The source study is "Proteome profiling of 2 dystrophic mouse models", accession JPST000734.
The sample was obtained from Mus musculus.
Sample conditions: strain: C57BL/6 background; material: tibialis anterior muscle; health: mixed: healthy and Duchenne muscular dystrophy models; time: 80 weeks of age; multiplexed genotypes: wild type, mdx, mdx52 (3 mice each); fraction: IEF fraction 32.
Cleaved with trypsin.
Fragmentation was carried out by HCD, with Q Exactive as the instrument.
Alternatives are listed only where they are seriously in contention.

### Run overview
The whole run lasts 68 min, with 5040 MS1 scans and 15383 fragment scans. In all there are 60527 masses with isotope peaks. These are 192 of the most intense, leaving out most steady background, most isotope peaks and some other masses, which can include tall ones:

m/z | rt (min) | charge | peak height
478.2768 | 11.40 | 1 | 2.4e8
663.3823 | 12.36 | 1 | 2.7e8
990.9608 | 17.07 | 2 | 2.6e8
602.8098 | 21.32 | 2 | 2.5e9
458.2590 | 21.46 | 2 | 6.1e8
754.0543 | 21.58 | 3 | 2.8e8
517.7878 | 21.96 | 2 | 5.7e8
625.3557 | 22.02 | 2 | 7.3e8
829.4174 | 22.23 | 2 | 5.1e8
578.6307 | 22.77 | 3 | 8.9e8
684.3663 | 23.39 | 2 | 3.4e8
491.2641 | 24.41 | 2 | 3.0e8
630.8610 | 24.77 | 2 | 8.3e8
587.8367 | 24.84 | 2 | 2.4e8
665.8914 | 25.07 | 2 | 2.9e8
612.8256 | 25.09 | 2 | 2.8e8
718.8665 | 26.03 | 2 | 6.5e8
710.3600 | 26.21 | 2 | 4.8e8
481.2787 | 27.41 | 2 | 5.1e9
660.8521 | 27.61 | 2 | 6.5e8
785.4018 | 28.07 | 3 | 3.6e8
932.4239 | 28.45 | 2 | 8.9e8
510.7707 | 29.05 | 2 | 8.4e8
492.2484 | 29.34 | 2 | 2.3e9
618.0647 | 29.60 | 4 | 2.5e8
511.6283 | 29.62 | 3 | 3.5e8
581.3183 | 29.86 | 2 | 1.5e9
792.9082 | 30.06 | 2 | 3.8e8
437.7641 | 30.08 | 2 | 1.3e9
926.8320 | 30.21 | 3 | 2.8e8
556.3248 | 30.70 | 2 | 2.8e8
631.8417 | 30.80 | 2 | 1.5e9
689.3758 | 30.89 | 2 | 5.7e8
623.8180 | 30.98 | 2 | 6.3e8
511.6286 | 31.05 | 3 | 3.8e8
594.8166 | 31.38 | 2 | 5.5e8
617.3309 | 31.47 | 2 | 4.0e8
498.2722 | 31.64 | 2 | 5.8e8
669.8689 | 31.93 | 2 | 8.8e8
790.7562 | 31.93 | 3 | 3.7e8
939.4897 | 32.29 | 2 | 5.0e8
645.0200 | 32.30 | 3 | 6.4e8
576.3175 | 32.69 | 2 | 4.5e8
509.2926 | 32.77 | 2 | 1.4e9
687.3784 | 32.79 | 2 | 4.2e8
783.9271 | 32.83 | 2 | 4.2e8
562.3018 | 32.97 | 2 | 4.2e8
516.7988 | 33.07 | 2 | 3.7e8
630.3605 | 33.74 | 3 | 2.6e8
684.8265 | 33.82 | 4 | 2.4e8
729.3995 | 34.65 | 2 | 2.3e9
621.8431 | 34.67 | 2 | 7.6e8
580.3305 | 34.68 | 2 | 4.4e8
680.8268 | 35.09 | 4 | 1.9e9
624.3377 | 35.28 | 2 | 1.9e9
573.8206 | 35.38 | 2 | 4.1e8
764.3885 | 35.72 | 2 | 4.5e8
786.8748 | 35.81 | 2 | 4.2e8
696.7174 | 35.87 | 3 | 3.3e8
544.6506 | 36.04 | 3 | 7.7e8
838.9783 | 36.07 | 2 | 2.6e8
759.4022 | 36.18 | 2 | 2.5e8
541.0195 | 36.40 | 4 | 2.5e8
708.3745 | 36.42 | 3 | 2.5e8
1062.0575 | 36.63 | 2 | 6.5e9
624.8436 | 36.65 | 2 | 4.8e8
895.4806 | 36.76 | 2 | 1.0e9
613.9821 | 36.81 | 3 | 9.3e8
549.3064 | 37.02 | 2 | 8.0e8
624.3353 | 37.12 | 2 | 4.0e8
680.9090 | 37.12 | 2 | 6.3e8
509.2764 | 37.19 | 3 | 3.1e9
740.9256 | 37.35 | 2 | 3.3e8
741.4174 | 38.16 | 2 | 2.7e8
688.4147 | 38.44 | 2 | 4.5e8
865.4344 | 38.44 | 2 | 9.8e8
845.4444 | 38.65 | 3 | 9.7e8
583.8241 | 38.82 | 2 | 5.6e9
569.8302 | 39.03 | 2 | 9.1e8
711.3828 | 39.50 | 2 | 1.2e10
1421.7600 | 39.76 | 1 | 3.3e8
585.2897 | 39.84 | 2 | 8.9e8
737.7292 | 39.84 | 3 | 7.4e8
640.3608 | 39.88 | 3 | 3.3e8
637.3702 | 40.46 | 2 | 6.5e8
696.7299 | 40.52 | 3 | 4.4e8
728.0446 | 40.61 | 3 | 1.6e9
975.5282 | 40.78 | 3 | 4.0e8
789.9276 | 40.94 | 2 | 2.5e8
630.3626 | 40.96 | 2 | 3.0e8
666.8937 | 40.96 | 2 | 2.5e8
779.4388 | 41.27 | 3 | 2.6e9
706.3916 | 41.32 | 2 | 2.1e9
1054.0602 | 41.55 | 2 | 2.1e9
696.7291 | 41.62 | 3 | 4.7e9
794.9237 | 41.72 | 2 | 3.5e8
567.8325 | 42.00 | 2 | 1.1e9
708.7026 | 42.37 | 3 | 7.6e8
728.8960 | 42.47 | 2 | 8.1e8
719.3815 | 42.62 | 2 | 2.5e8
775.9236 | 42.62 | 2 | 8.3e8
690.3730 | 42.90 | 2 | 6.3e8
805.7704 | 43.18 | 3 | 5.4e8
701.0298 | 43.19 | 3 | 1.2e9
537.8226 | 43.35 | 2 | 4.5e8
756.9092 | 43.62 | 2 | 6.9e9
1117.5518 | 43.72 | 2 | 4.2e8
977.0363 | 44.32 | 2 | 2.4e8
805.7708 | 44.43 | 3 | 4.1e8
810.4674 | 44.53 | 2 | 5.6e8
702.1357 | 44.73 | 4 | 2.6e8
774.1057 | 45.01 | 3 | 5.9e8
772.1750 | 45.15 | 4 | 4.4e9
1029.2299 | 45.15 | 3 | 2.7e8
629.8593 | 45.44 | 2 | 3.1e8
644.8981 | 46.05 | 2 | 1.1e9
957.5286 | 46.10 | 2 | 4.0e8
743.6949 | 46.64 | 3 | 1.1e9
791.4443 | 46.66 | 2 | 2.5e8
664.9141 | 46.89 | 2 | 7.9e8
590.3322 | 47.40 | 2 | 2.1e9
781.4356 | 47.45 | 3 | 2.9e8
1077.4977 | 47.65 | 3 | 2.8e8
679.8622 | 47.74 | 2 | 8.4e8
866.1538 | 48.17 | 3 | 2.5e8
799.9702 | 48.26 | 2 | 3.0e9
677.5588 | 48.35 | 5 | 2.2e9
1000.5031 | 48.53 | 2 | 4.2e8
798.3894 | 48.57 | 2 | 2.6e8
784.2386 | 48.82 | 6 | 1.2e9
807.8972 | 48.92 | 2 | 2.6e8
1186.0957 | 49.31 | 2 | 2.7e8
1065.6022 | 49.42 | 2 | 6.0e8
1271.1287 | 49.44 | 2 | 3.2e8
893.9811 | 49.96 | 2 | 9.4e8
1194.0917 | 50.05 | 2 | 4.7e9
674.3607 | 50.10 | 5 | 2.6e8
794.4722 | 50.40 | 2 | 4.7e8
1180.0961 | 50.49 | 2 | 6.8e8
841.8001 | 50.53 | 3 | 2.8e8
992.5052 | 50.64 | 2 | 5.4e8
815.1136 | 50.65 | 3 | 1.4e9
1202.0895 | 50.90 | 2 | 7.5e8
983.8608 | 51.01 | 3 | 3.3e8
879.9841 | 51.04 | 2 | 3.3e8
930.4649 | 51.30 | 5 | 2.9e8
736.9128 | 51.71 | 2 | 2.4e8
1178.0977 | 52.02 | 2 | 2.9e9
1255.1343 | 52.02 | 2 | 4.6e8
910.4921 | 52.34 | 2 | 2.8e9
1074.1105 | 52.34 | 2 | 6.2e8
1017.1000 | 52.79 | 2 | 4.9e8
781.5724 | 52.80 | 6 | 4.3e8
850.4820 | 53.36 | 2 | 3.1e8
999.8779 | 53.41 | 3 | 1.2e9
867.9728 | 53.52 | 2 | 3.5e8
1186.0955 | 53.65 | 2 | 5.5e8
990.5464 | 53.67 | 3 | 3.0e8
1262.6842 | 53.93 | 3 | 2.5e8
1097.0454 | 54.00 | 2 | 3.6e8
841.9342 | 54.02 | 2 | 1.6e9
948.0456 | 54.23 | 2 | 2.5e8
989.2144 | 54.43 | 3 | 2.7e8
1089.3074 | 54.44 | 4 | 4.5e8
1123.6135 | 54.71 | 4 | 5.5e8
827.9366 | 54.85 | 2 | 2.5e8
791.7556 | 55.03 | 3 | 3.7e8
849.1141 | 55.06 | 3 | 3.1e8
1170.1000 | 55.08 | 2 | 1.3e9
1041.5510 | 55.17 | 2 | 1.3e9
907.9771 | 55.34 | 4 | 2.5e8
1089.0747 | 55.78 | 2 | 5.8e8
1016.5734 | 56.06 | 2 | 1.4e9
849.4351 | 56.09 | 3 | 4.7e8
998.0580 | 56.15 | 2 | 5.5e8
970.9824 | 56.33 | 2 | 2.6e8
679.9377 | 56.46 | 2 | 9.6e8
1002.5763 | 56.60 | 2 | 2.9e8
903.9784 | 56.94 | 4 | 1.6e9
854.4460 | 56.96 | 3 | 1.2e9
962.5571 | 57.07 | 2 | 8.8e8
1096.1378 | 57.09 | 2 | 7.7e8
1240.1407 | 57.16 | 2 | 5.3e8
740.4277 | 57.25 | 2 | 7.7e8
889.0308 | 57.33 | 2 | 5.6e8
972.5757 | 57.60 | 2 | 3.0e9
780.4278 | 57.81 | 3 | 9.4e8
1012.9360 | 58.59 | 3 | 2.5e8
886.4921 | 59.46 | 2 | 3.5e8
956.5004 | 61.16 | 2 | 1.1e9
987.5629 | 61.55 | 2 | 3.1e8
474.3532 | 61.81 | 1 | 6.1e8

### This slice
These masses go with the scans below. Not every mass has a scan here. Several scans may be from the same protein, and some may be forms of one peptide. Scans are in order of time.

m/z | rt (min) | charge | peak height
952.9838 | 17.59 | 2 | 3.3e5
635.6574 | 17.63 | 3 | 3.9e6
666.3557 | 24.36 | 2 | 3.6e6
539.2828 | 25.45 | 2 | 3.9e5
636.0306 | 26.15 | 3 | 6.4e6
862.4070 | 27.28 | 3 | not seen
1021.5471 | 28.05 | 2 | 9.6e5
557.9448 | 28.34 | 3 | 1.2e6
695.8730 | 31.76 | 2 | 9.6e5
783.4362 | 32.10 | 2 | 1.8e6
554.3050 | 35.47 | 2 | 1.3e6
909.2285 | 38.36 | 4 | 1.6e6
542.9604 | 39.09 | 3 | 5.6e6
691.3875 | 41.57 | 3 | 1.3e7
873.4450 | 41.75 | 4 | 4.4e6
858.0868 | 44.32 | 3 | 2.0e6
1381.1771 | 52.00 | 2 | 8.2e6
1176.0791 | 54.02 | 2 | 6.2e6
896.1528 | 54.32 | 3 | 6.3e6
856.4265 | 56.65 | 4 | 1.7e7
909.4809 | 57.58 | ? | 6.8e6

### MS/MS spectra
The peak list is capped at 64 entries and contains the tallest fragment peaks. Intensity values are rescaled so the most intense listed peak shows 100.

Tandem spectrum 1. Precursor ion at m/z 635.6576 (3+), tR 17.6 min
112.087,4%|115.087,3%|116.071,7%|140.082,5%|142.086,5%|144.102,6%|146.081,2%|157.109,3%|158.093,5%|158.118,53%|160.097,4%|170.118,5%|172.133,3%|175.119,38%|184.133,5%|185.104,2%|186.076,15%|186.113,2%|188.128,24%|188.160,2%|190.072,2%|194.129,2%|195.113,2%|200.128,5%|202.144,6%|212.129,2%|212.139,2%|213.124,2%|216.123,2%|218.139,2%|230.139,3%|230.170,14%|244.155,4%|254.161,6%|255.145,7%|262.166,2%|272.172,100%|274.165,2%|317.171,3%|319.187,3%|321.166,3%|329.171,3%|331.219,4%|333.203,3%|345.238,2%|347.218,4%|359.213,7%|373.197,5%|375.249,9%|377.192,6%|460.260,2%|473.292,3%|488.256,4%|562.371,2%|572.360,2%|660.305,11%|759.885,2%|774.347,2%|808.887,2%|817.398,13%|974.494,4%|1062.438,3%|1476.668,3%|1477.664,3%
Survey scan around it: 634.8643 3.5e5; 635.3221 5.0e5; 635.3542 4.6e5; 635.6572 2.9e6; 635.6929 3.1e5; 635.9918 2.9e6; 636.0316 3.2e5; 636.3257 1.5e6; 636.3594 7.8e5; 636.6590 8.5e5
Peak annotations:
ion	m/z
y1	175.119
y2	272.172
b1	359.213
b2	488.256
b4	660.305
b5	774.347
b7	1062.438
b9^2	759.885
b10^2	817.398
y1-H2O	157.109
y1-NH3	158.093
y2-H2O	254.161
y2-NH3	255.145
b10-NH3^2	808.887
a1	331.219
a2	460.260
K[TMT6plex]D internal	473.292
VK[TMT6plex]D internal	572.360
imm R-NH3	112.087
intact tag	230.170
Peptide: [TMT6plex]-EEGDNC[Carbamidomethyl]QVK[TMT6plex]DPR, almost certain, 99%

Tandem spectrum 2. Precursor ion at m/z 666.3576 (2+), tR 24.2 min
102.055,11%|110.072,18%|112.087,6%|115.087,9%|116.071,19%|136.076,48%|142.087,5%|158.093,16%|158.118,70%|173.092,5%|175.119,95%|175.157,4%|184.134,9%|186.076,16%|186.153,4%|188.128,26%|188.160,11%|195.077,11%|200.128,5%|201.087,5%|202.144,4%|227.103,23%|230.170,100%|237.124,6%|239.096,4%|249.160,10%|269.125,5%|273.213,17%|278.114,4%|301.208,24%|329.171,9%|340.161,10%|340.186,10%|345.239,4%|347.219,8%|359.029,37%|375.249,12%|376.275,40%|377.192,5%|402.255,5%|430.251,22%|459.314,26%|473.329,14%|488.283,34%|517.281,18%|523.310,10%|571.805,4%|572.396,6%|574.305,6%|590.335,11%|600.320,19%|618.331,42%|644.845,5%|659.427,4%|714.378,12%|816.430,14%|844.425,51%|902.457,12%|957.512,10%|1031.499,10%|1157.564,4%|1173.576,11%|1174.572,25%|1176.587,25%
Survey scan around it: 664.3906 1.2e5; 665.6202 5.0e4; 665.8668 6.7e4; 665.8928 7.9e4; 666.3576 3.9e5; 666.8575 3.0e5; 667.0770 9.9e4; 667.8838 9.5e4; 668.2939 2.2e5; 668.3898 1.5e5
Peak annotations:
ion	m/z
y1	175.119
y4	488.283
y6	714.378
y8	902.457
y9	1031.499
b1	301.208
b2	430.251
b3	517.281
b4	618.331
b6	844.425
b7	957.512
y1-NH3	158.093
b4-H2O	600.320
a1	273.213
a2	402.255
a4	590.335
a6	816.430
PEI internal	340.186
imm E	102.055
imm R-NH3	112.087
intact tag	230.170
Peptide: [TMT6plex]-AESTPEIAER, almost certain, 99%

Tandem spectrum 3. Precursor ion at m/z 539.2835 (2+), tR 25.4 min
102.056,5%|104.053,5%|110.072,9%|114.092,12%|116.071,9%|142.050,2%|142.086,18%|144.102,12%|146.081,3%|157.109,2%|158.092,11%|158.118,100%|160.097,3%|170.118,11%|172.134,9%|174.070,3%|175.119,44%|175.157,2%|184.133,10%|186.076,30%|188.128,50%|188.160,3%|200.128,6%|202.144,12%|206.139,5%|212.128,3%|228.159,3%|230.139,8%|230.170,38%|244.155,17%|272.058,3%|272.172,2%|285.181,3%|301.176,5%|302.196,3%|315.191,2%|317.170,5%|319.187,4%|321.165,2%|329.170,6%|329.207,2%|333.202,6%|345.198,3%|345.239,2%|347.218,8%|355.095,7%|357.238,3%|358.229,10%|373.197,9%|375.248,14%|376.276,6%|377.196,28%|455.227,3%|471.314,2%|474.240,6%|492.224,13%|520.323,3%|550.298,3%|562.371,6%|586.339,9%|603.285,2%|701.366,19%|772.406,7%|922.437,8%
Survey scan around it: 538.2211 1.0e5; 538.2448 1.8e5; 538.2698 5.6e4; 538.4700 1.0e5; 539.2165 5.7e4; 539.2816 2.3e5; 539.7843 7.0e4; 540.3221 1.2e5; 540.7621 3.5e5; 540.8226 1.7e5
Peak annotations:
ion	m/z
y1	175.119
y3	377.196
y4	492.224
b1	358.229
b2	471.314
b3	586.339
b4	701.366
b5	772.406
y1-H2O	157.109
y1-NH3	158.092
imm M	104.053
intact tag	230.170
Peptide: [TMT6plex]-QIDDAMR, almost certain, 98%

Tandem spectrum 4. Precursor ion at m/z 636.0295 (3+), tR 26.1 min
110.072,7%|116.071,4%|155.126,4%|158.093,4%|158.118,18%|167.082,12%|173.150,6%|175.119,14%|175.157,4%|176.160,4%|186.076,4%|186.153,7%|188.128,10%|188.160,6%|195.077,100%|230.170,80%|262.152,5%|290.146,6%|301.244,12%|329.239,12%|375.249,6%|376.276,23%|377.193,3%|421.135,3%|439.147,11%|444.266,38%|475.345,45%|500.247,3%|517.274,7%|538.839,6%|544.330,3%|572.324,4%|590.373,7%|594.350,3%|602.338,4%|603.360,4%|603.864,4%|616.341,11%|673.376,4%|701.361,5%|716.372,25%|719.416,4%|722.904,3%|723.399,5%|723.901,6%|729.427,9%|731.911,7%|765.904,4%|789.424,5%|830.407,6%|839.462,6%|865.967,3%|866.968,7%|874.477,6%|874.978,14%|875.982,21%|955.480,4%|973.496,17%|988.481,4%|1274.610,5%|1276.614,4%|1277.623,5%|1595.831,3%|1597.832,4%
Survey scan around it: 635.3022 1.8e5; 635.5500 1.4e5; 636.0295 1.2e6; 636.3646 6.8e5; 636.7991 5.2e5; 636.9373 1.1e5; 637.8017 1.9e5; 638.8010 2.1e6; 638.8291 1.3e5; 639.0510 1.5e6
Peak annotations:
ion	m/z
y1	376.276
y2	475.345
y3	590.373
y4	719.416
y5^2	538.839
y6^2	603.360
y8^2	731.911
y9^2	789.424
b1	329.239
b2	444.266
b3	572.324
b4	701.361
b5	830.407
b8^2	716.372
b9^2	765.904
y6-H2O^2	594.350
y8-H2O^2	722.904
y8-NH3^2	723.399
a1	301.244
a3	544.330
a4	673.376
K[TMT6plex]ED internal	602.338
intact tag	230.170
y6^2 M+1	603.864
y8-NH3^2 M+1	723.901
Peptide: [TMT6plex]-VDQEEK[TMT6plex]EDVK[TMT6plex], almost certain, 99%

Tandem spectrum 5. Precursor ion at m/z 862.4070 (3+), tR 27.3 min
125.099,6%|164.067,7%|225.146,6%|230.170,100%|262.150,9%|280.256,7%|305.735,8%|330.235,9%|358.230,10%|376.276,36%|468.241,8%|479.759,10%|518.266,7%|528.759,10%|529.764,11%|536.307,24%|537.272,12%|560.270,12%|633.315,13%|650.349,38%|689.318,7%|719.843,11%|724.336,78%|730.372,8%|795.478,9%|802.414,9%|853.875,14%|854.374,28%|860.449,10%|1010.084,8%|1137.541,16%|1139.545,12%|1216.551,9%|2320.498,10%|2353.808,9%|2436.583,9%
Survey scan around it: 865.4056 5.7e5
Peak annotations:
ion	m/z
y1	376.276
y2	536.307
y3	650.349
y8	1137.541
b1	358.230
b2	518.266
b4	689.318
b5	802.414
b6^2	479.759
b7^2	537.272
b10^2	724.336
b13^2	853.875
y5-H2O	860.449
y8-H2O^2	560.270
b7-NH3^2	528.759
b8-NH3	1216.551
a1	330.235
intact tag	230.170
b13^2 M+1	854.374
Peptide: [TMT6plex]-QC[Carbamidomethyl]NGIRDC[Carbamidomethyl]VDGSDEVNC[Carbamidomethyl]K[TMT6plex] selected as M+1, almost certain, 99%

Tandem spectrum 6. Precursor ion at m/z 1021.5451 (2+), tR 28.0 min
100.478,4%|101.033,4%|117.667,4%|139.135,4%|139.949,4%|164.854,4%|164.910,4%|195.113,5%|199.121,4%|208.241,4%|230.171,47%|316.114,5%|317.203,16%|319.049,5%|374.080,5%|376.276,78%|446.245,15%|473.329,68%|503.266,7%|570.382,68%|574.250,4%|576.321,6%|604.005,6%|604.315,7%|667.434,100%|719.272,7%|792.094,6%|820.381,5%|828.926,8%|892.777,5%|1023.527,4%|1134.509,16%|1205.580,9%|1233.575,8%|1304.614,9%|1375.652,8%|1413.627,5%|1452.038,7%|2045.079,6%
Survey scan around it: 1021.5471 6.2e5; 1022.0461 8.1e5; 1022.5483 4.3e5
Peak annotations:
ion	m/z
y1	376.276
y2	473.329
y3	570.382
y4	667.434
b1	317.203
b2	446.245
b3	503.266
b4	604.315
b6	820.381
b9	1134.509
b10	1233.575
b11	1304.614
b12	1375.652
a4	576.321
a10	1205.580
PP internal	195.113
intact tag	230.171
Peptide: [TMT6plex]-SEGTSEQEGVAAPPPK[TMT6plex], almost certain, 99%

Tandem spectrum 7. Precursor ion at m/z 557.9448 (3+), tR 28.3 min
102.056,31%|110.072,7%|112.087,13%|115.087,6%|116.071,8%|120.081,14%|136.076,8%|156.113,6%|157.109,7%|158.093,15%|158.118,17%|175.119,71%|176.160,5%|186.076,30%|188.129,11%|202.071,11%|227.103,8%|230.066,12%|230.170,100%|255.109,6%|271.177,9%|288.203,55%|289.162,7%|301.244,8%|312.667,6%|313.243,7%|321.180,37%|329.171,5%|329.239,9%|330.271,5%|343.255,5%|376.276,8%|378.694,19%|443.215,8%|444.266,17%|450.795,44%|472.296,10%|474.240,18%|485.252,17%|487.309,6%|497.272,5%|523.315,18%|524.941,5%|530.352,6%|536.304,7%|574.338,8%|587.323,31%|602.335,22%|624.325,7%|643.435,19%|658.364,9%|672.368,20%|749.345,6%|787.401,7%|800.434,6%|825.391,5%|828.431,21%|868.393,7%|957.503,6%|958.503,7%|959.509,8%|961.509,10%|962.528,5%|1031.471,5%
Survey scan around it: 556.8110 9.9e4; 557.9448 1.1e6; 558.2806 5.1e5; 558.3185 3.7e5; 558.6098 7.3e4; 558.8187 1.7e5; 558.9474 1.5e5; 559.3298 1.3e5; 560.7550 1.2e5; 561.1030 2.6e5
Peak annotations:
ion	m/z
y1	175.119
y3	485.252
y4^2	321.180
y5^2	378.694
y6^2	443.215
b2	587.323
b3	658.364
b4	787.401
b6	1031.471
y1-H2O	157.109
y1-NH3	158.093
y4-NH3	624.325
y4-NH3^2	312.667
y6-NH3	868.393
imm E	102.056
imm R-NH3	112.087
imm F	120.081
imm Y	136.076
intact tag	230.170
Peptide: [TMT6plex]-EK[Succinyl]AEEDRYFR, highly likely, 90%

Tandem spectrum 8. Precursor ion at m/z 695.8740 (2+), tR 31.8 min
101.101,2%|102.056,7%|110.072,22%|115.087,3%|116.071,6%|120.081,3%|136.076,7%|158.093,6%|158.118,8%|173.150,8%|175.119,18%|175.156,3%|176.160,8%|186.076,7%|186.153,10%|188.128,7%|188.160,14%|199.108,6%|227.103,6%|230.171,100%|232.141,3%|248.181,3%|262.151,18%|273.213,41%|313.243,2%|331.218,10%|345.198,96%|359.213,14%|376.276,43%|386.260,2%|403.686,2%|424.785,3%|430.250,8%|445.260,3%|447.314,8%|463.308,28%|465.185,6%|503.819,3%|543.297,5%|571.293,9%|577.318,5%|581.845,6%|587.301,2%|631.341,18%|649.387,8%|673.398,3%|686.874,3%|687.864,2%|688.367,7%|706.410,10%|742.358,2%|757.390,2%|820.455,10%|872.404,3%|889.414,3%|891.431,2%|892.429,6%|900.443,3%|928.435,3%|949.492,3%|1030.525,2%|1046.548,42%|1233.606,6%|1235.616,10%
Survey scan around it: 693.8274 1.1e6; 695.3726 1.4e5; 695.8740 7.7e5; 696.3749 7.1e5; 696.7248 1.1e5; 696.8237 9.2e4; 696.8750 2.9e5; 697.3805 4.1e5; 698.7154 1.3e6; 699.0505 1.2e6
Peak annotations:
ion	m/z
y1	376.276
y2	463.308
y3	649.387
y4	706.410
y5	820.455
y6	949.492
y7	1046.548
b1	345.198
b3	571.293
b5	742.358
b6	928.435
a3	543.297
a6	900.443
prec-H2O^2	686.874
imm E	102.056
intact tag	230.171
Peptide: [TMT6plex]-DPENGWSK[TMT6plex], almost certain, 99%

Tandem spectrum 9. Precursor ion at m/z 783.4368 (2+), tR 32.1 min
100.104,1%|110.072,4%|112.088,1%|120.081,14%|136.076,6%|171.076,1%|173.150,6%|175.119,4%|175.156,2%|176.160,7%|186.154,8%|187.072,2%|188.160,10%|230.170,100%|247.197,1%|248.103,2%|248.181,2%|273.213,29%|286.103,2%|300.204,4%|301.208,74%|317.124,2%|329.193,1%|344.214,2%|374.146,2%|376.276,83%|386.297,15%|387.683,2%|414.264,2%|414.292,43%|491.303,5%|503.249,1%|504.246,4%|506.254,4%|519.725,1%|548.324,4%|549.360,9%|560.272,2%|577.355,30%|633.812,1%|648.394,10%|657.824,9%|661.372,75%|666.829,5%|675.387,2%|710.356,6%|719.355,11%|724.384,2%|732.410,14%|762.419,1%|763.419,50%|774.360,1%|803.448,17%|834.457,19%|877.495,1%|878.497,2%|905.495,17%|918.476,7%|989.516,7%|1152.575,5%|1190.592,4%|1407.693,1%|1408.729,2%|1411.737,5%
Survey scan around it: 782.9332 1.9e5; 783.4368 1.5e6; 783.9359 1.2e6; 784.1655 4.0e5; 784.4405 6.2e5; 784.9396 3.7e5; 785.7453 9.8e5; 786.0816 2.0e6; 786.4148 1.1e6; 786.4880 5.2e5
Peak annotations:
ion	m/z
y1	376.276
y2	491.303
y3	548.324
y4	661.372
y5	732.410
y6	803.448
y7	918.476
y8	989.516
y9	1152.575
b1	301.208
b2	414.292
b3	577.355
b4	648.394
b5	763.419
b6	834.457
b7	905.495
b10	1190.592
a1	273.213
a2	386.297
a3	549.360
a7	877.495
P[Oxidation]G internal	171.076
AD internal	187.072
P[Oxidation]GD internal	286.103
imm Y	136.076
intact tag	230.170
Peptide: [TMT6plex]-ALYADAAP[Oxidation]GDK[TMT6plex], highly likely, 90%

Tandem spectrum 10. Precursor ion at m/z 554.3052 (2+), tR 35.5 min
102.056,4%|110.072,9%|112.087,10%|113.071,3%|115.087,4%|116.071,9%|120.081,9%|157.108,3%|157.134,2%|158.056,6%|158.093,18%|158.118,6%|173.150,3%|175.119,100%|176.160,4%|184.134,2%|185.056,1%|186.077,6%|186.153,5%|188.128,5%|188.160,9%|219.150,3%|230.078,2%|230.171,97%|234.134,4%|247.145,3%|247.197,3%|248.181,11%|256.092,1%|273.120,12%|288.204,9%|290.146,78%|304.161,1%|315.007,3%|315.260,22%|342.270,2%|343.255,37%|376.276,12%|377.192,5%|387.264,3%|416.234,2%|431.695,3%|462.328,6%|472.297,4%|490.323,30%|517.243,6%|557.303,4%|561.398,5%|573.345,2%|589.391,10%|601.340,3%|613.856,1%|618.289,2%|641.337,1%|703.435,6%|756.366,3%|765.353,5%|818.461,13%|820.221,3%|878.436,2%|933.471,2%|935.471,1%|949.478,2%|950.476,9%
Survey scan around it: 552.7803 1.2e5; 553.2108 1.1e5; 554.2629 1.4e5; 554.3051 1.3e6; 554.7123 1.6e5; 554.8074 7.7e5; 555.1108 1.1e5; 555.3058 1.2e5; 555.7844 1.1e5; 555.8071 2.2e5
Peak annotations:
ion	m/z
y1	175.119
y2	290.146
y5	618.289
y6	765.353
b1	343.255
b2	490.323
b3	589.391
b4	703.435
b5	818.461
y1-H2O	157.108
y1-NH3	158.093
y2-NH3	273.120
a1	315.260
a2	462.328
a3	561.398
FV-CO internal	219.150
ND internal	230.078
FV internal	247.145
imm R-NH3	112.087
imm F	120.081
intact tag	230.171
Peptide: [TMT6plex]-IFVNDDR, almost certain, 99%

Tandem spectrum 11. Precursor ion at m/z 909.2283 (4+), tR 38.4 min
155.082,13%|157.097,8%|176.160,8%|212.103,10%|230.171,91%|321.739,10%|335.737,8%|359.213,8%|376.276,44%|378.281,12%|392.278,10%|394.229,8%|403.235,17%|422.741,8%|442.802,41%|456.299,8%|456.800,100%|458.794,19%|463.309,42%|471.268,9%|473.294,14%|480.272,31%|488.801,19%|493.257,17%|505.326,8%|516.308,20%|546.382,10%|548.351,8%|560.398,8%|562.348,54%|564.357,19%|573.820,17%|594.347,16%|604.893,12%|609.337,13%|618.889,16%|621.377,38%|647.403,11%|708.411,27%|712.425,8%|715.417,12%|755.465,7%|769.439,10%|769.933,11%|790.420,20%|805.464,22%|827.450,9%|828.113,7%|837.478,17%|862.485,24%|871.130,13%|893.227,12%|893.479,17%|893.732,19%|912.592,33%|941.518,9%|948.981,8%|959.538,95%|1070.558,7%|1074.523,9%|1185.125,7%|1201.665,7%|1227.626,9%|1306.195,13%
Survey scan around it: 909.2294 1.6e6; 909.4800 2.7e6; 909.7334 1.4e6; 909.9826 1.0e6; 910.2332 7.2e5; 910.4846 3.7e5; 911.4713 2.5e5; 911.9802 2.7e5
Peak annotations:
ion	m/z
y1	376.276
y2	463.309
y3	564.357
y4	621.377
y5	708.411
y6	805.464
y6^2	403.235
y7	862.485
y8	959.538
y8^2	480.272
y10	1201.665
y12^2	837.478
b4^2	488.801
b6^2	594.347
y6-H2O^2	394.229
y7-H2O^2	422.741
y8-H2O	941.518
y8-H2O^2	471.268
b4-CH4SO	912.592
prec-CH4SO^4	893.227
K[TMT6plex]DLE internal	715.417
intact tag	230.171
prec-CH4SO^4 M+1	893.479
prec-CH4SO^4 M+2	893.732
Peptide: [TMT6plex]-M[Oxidation]K[TMT6plex]LEPNLGEDDEDK[TMT6plex]DLEPGPSGTSK[TMT6plex], almost certain, 99%

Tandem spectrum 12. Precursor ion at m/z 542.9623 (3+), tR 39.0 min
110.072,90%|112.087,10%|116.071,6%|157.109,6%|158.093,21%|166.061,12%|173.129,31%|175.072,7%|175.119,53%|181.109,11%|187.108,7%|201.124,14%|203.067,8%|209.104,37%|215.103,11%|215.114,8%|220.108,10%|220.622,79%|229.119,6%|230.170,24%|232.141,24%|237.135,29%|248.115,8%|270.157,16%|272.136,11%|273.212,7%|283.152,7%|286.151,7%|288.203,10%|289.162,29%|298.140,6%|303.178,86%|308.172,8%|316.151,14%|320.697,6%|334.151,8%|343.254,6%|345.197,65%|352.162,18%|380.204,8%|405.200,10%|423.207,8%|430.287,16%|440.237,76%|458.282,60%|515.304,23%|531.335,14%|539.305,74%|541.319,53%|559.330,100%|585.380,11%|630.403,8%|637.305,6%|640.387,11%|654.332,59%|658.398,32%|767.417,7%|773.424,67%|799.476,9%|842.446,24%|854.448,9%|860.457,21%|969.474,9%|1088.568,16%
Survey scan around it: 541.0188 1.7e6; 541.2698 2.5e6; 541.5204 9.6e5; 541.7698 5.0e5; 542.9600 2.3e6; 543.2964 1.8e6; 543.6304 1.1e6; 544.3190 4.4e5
Peak annotations:
ion	m/z
y1	175.119
y2	232.141
y3	303.178
y4	440.237
y4^2	220.622
y5	539.305
y5^2	270.157
y6	654.332
y7	767.417
y8	854.448
y9	969.474
b1	345.197
b2	458.282
b3	559.330
b4	658.398
b5	773.424
b6	860.457
b8	1088.568
y1-H2O	157.109
y1-NH3	158.093
y2-NH3	215.114
y3-NH3	286.151
y4-NH3	423.207
y6-NH3	637.305
b3-H2O	541.319
b4-H2O	640.387
b6-H2O	842.446
a2	430.287
a3	531.335
a4	630.403
TV-CO internal	173.129
DS-CO internal	175.072
HA-CO internal	181.109
VD-CO internal	187.108
TV internal	201.124
DS internal	203.067
HA internal	209.104
VD internal	215.103
LD internal	229.119
VH internal	237.135
TVD-H2O internal	298.140
VHA internal	308.172
TVD internal	316.151
DVH internal	352.162
imm H	110.072
imm R-NH3	112.087
intact tag	230.170
Peptide: [TMT6plex]-DLTVDSLDVHAGR, almost certain, 99%

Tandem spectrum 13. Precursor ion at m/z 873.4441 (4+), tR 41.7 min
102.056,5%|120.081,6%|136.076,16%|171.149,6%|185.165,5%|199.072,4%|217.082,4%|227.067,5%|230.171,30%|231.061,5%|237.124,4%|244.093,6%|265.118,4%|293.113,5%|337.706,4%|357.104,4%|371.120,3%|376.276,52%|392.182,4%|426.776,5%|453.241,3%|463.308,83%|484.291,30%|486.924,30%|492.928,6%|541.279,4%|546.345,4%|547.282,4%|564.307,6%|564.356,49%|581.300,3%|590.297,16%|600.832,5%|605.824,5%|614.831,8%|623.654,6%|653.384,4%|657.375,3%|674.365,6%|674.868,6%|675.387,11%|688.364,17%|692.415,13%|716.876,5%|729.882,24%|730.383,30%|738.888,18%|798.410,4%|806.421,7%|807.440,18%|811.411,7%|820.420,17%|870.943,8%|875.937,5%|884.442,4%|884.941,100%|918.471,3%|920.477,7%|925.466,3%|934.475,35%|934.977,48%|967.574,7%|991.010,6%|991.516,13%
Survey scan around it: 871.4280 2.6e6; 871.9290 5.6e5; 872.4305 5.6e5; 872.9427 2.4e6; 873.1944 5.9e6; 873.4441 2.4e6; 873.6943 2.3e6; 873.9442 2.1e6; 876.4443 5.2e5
Peak annotations:
ion	m/z
y1	376.276
y2	463.308
y3	564.356
y4	692.415
y5	807.440
y13^2	811.411
y15^2	925.466
b3^2	426.776
b4	967.574
b4^2	484.291
b5^2	564.307
b6^2	614.831
b7^2	688.364
b8^2	738.888
b8^3	492.928
b9^2	820.420
b9^3	547.282
b10^2	884.941
b10^3	590.297
b11^2	934.475
b12^2	991.010
y3-H2O	546.345
y4-NH3	675.387
y4-H2O^2	337.706
y6-H2O	918.471
b6-H2O^2	605.824
b8-H2O^2	729.882
b10-H2O^2	875.937
SE-H2O internal	199.072
SE internal	217.082
DD internal	231.061
TY-CO internal	237.124
DQ internal	244.093
TY internal	265.118
YE internal	293.113
YEV internal	392.182
imm E	102.056
imm F	120.081
imm Y	136.076
intact tag	230.171
b8-H2O^2 M+1	730.383
b11^2 M+1	934.977
b12^2 M+1	991.516
Peptide: [TMT6plex]-QK[TMT6plex]HDC[Carbamidomethyl]TFTYEVIVVDDGSEDQTSK[TMT6plex] selected as M+2, almost certain, 99%

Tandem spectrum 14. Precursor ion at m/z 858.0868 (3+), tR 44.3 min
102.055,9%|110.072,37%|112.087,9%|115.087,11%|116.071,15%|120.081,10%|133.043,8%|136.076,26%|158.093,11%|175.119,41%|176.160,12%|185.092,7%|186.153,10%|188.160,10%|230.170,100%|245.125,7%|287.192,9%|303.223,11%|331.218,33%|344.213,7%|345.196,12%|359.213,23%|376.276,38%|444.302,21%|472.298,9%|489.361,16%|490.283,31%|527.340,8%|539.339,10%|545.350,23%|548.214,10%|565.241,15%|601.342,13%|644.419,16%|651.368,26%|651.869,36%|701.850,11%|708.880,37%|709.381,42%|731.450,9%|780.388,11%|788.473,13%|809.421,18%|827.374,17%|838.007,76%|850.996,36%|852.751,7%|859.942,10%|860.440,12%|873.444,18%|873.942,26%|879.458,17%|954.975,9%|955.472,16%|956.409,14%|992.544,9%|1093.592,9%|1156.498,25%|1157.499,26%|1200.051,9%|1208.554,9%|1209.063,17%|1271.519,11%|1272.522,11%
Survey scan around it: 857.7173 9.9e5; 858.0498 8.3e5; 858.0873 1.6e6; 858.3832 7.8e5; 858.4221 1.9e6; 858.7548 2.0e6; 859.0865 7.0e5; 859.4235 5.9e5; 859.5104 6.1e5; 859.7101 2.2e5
Peak annotations:
ion	m/z
y1	175.119
y4	565.241
y6	827.374
y7	956.409
y9	1156.498
y10	1271.519
b1	331.218
b2	444.302
b3	545.350
b4	644.419
b5	731.450
b6	788.473
b10^2	651.368
b11^2	708.880
b14^2	873.444
b15^2	954.975
y1-NH3	158.093
y2-NH3	245.125
y4-NH3	548.214
b3-H2O	527.340
a1	303.223
imm E	102.055
imm R-NH3	112.087
imm C(cam)	133.043
imm Y	136.076
intact tag	230.170
b10^2 M+1	651.869
b11^2 M+1	709.381
b14^2 M+1	873.942
b15^2 M+1	955.472
y9 M+1	1157.499
y10 M+1	1272.522
Peptide: [TMT6plex]-TLTVSGLREDDAEEYVC[Carbamidomethyl]E[Methyl]SR, highly likely, 90%

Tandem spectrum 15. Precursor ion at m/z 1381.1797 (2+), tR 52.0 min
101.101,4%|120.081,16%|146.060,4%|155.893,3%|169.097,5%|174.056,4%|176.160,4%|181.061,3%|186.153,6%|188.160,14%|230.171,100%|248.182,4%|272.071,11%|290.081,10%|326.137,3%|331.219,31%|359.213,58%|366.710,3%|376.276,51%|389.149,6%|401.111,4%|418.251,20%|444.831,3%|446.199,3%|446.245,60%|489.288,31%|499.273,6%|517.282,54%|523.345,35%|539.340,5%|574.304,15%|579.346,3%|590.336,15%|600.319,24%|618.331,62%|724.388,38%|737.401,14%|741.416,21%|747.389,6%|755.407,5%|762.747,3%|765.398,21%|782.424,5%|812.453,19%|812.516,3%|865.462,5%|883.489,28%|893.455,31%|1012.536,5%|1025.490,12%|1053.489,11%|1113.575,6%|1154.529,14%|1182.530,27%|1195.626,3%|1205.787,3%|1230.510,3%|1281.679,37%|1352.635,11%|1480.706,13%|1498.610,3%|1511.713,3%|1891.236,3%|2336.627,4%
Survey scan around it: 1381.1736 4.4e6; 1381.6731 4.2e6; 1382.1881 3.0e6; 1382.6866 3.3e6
Peak annotations:
ion	m/z
y1	376.276
y2	523.345
y3	741.416
y4	812.453
y5	883.489
y6	1012.536
y7	1113.575
y9	1281.679
b1	359.213
b2	446.245
b3	517.282
b4	618.331
b5	765.398
b6	893.455
b7	1053.489
b8	1182.530
b10	1352.635
b11	1480.706
y3-NH3	724.388
b3-H2O	499.273
b4-H2O	600.319
b5-H2O	747.389
a1	331.219
a2	418.251
a3	489.288
a4	590.336
a5	737.401
a6	865.462
a7	1025.490
a8	1154.529
PA internal	169.097
C[Carbamidomethyl]E-H2O internal	272.071
C[Carbamidomethyl]E internal	290.081
C[Carbamidomethyl]EV internal	389.149
imm F	120.081
intact tag	230.171
Peptide: [TMT6plex]-ESATFQC[Carbamidomethyl]EVAQPATEAAW[Dioxidation]FK[TMT6plex], highly likely, 90%

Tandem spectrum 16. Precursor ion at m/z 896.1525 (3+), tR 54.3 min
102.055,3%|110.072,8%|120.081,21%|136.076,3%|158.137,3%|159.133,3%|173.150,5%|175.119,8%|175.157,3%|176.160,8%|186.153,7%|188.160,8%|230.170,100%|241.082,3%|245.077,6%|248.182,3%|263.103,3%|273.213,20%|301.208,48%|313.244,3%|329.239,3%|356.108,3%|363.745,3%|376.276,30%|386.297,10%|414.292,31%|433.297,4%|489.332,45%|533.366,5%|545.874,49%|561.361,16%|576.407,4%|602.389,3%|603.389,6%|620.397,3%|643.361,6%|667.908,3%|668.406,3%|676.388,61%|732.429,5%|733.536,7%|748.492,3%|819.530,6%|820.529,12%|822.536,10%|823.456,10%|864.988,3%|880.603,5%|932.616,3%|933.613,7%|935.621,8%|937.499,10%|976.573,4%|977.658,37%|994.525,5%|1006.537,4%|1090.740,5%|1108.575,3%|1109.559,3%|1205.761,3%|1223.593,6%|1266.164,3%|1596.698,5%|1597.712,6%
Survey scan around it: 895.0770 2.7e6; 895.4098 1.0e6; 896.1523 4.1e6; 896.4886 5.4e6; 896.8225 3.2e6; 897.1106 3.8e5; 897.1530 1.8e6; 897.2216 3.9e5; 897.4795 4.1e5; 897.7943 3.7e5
Peak annotations:
ion	m/z
y1	376.276
y2	733.536
y3	880.603
y4	977.658
y4^2	489.332
y5	1090.740
y5^2	545.874
y6	1205.761
y6^2	603.389
y7^2	667.908
y8^2	732.429
b1	301.208
b2	414.292
b3	561.361
b4	676.388
b5	823.456
b6	937.499
b7	994.525
b9	1223.593
b12	1596.698
a1	273.213
a2	386.297
a3	533.366
DE internal	245.077
FD internal	263.103
PFK[TMT6plex] internal	602.389
imm E	102.055
imm F	120.081
intact tag	230.170
y7^2 M+1	668.406
b12 M+1	1597.712
Peptide: [TMT6plex]-ALFDFNGNDEEDLPFK[TMT6plex]K[TMT6plex], almost certain, 99%

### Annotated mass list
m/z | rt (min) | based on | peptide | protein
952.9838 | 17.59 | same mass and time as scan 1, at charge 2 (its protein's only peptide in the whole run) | [TMT6plex]-EEGDNC[Carbamidomethyl]QVK[TMT6plex]DPR | Igf2r (rests on one peptide)
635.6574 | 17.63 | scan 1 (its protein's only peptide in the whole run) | [TMT6plex]-EEGDNC[Carbamidomethyl]QVK[TMT6plex]DPR | Igf2r (rests on one peptide)
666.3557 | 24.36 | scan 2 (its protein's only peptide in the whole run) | [TMT6plex]-AESTPEIAER | Gps1 (rests on one peptide)
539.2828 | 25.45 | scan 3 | [TMT6plex]-QIDDAMR | Ampd1
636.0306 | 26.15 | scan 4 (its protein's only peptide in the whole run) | [TMT6plex]-VDQEEK[TMT6plex]EDVK[TMT6plex] | Atp5pd (rests on one peptide)
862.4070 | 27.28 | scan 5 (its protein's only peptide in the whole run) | [TMT6plex]-QC[Carbamidomethyl]NGIRDC[Carbamidomethyl]VDGSDEVNC[Carbamidomethyl]K[TMT6plex] selected as M+1 | Vldlr (rests on one peptide)
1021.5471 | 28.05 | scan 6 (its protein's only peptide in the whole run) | [TMT6plex]-SEGTSEQEGVAAPPPK[TMT6plex] | Inppl1 (rests on one peptide)
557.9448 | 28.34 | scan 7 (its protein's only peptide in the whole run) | [TMT6plex]-EK[Succinyl]AEEDRYFR | Atp5if1 (rests on one peptide)
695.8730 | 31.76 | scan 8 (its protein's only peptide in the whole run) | [TMT6plex]-DPENGWSK[TMT6plex] | Klhl31 (rests on one peptide)
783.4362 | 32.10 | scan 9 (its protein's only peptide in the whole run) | [TMT6plex]-ALYADAAP[Oxidation]GDK[TMT6plex] | Srl (rests on one peptide)
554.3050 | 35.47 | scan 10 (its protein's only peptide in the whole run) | [TMT6plex]-IFVNDDR | Ilf3 (rests on one peptide)
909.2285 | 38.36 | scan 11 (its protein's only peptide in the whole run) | [TMT6plex]-M[Oxidation]K[TMT6plex]LEPNLGEDDEDK[TMT6plex]DLEPGPSGTSK[TMT6plex] | Sympk (rests on one peptide)
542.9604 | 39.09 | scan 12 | [TMT6plex]-DLTVDSLDVHAGR | Ampd1 (or a close relative)
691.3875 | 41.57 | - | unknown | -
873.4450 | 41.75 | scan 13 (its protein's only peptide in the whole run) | [TMT6plex]-QK[TMT6plex]HDC[Carbamidomethyl]TFTYEVIVVDDGSEDQTSK[TMT6plex] selected as M+2 | Alg5 (rests on one peptide)
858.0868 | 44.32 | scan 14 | [TMT6plex]-TLTVSGLREDDAEEYVC[Carbamidomethyl]E[Methyl]SR | Obscn
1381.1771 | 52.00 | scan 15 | [TMT6plex]-ESATFQC[Carbamidomethyl]EVAQPATEAAW[Dioxidation]FK[TMT6plex] | Obscn
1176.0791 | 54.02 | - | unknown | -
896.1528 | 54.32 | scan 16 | [TMT6plex]-ALFDFNGNDEEDLPFK[TMT6plex]K[TMT6plex] | Crk
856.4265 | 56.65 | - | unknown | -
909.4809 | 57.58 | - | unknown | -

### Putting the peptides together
- Scans 3 and 12: 2 peptides of AMP deaminase 1 (Ampd1, Q3V1D3). These scans cover residues 12-18 and 352-364 of its 745 residues. 1 of the peptides could also come from a close relative.
- Scans 14 and 15: 2 peptides of Obscurin (Obscn, A2AAJ9). These scans cover residues 346-365 and 2297-2316 of its 8886 residues.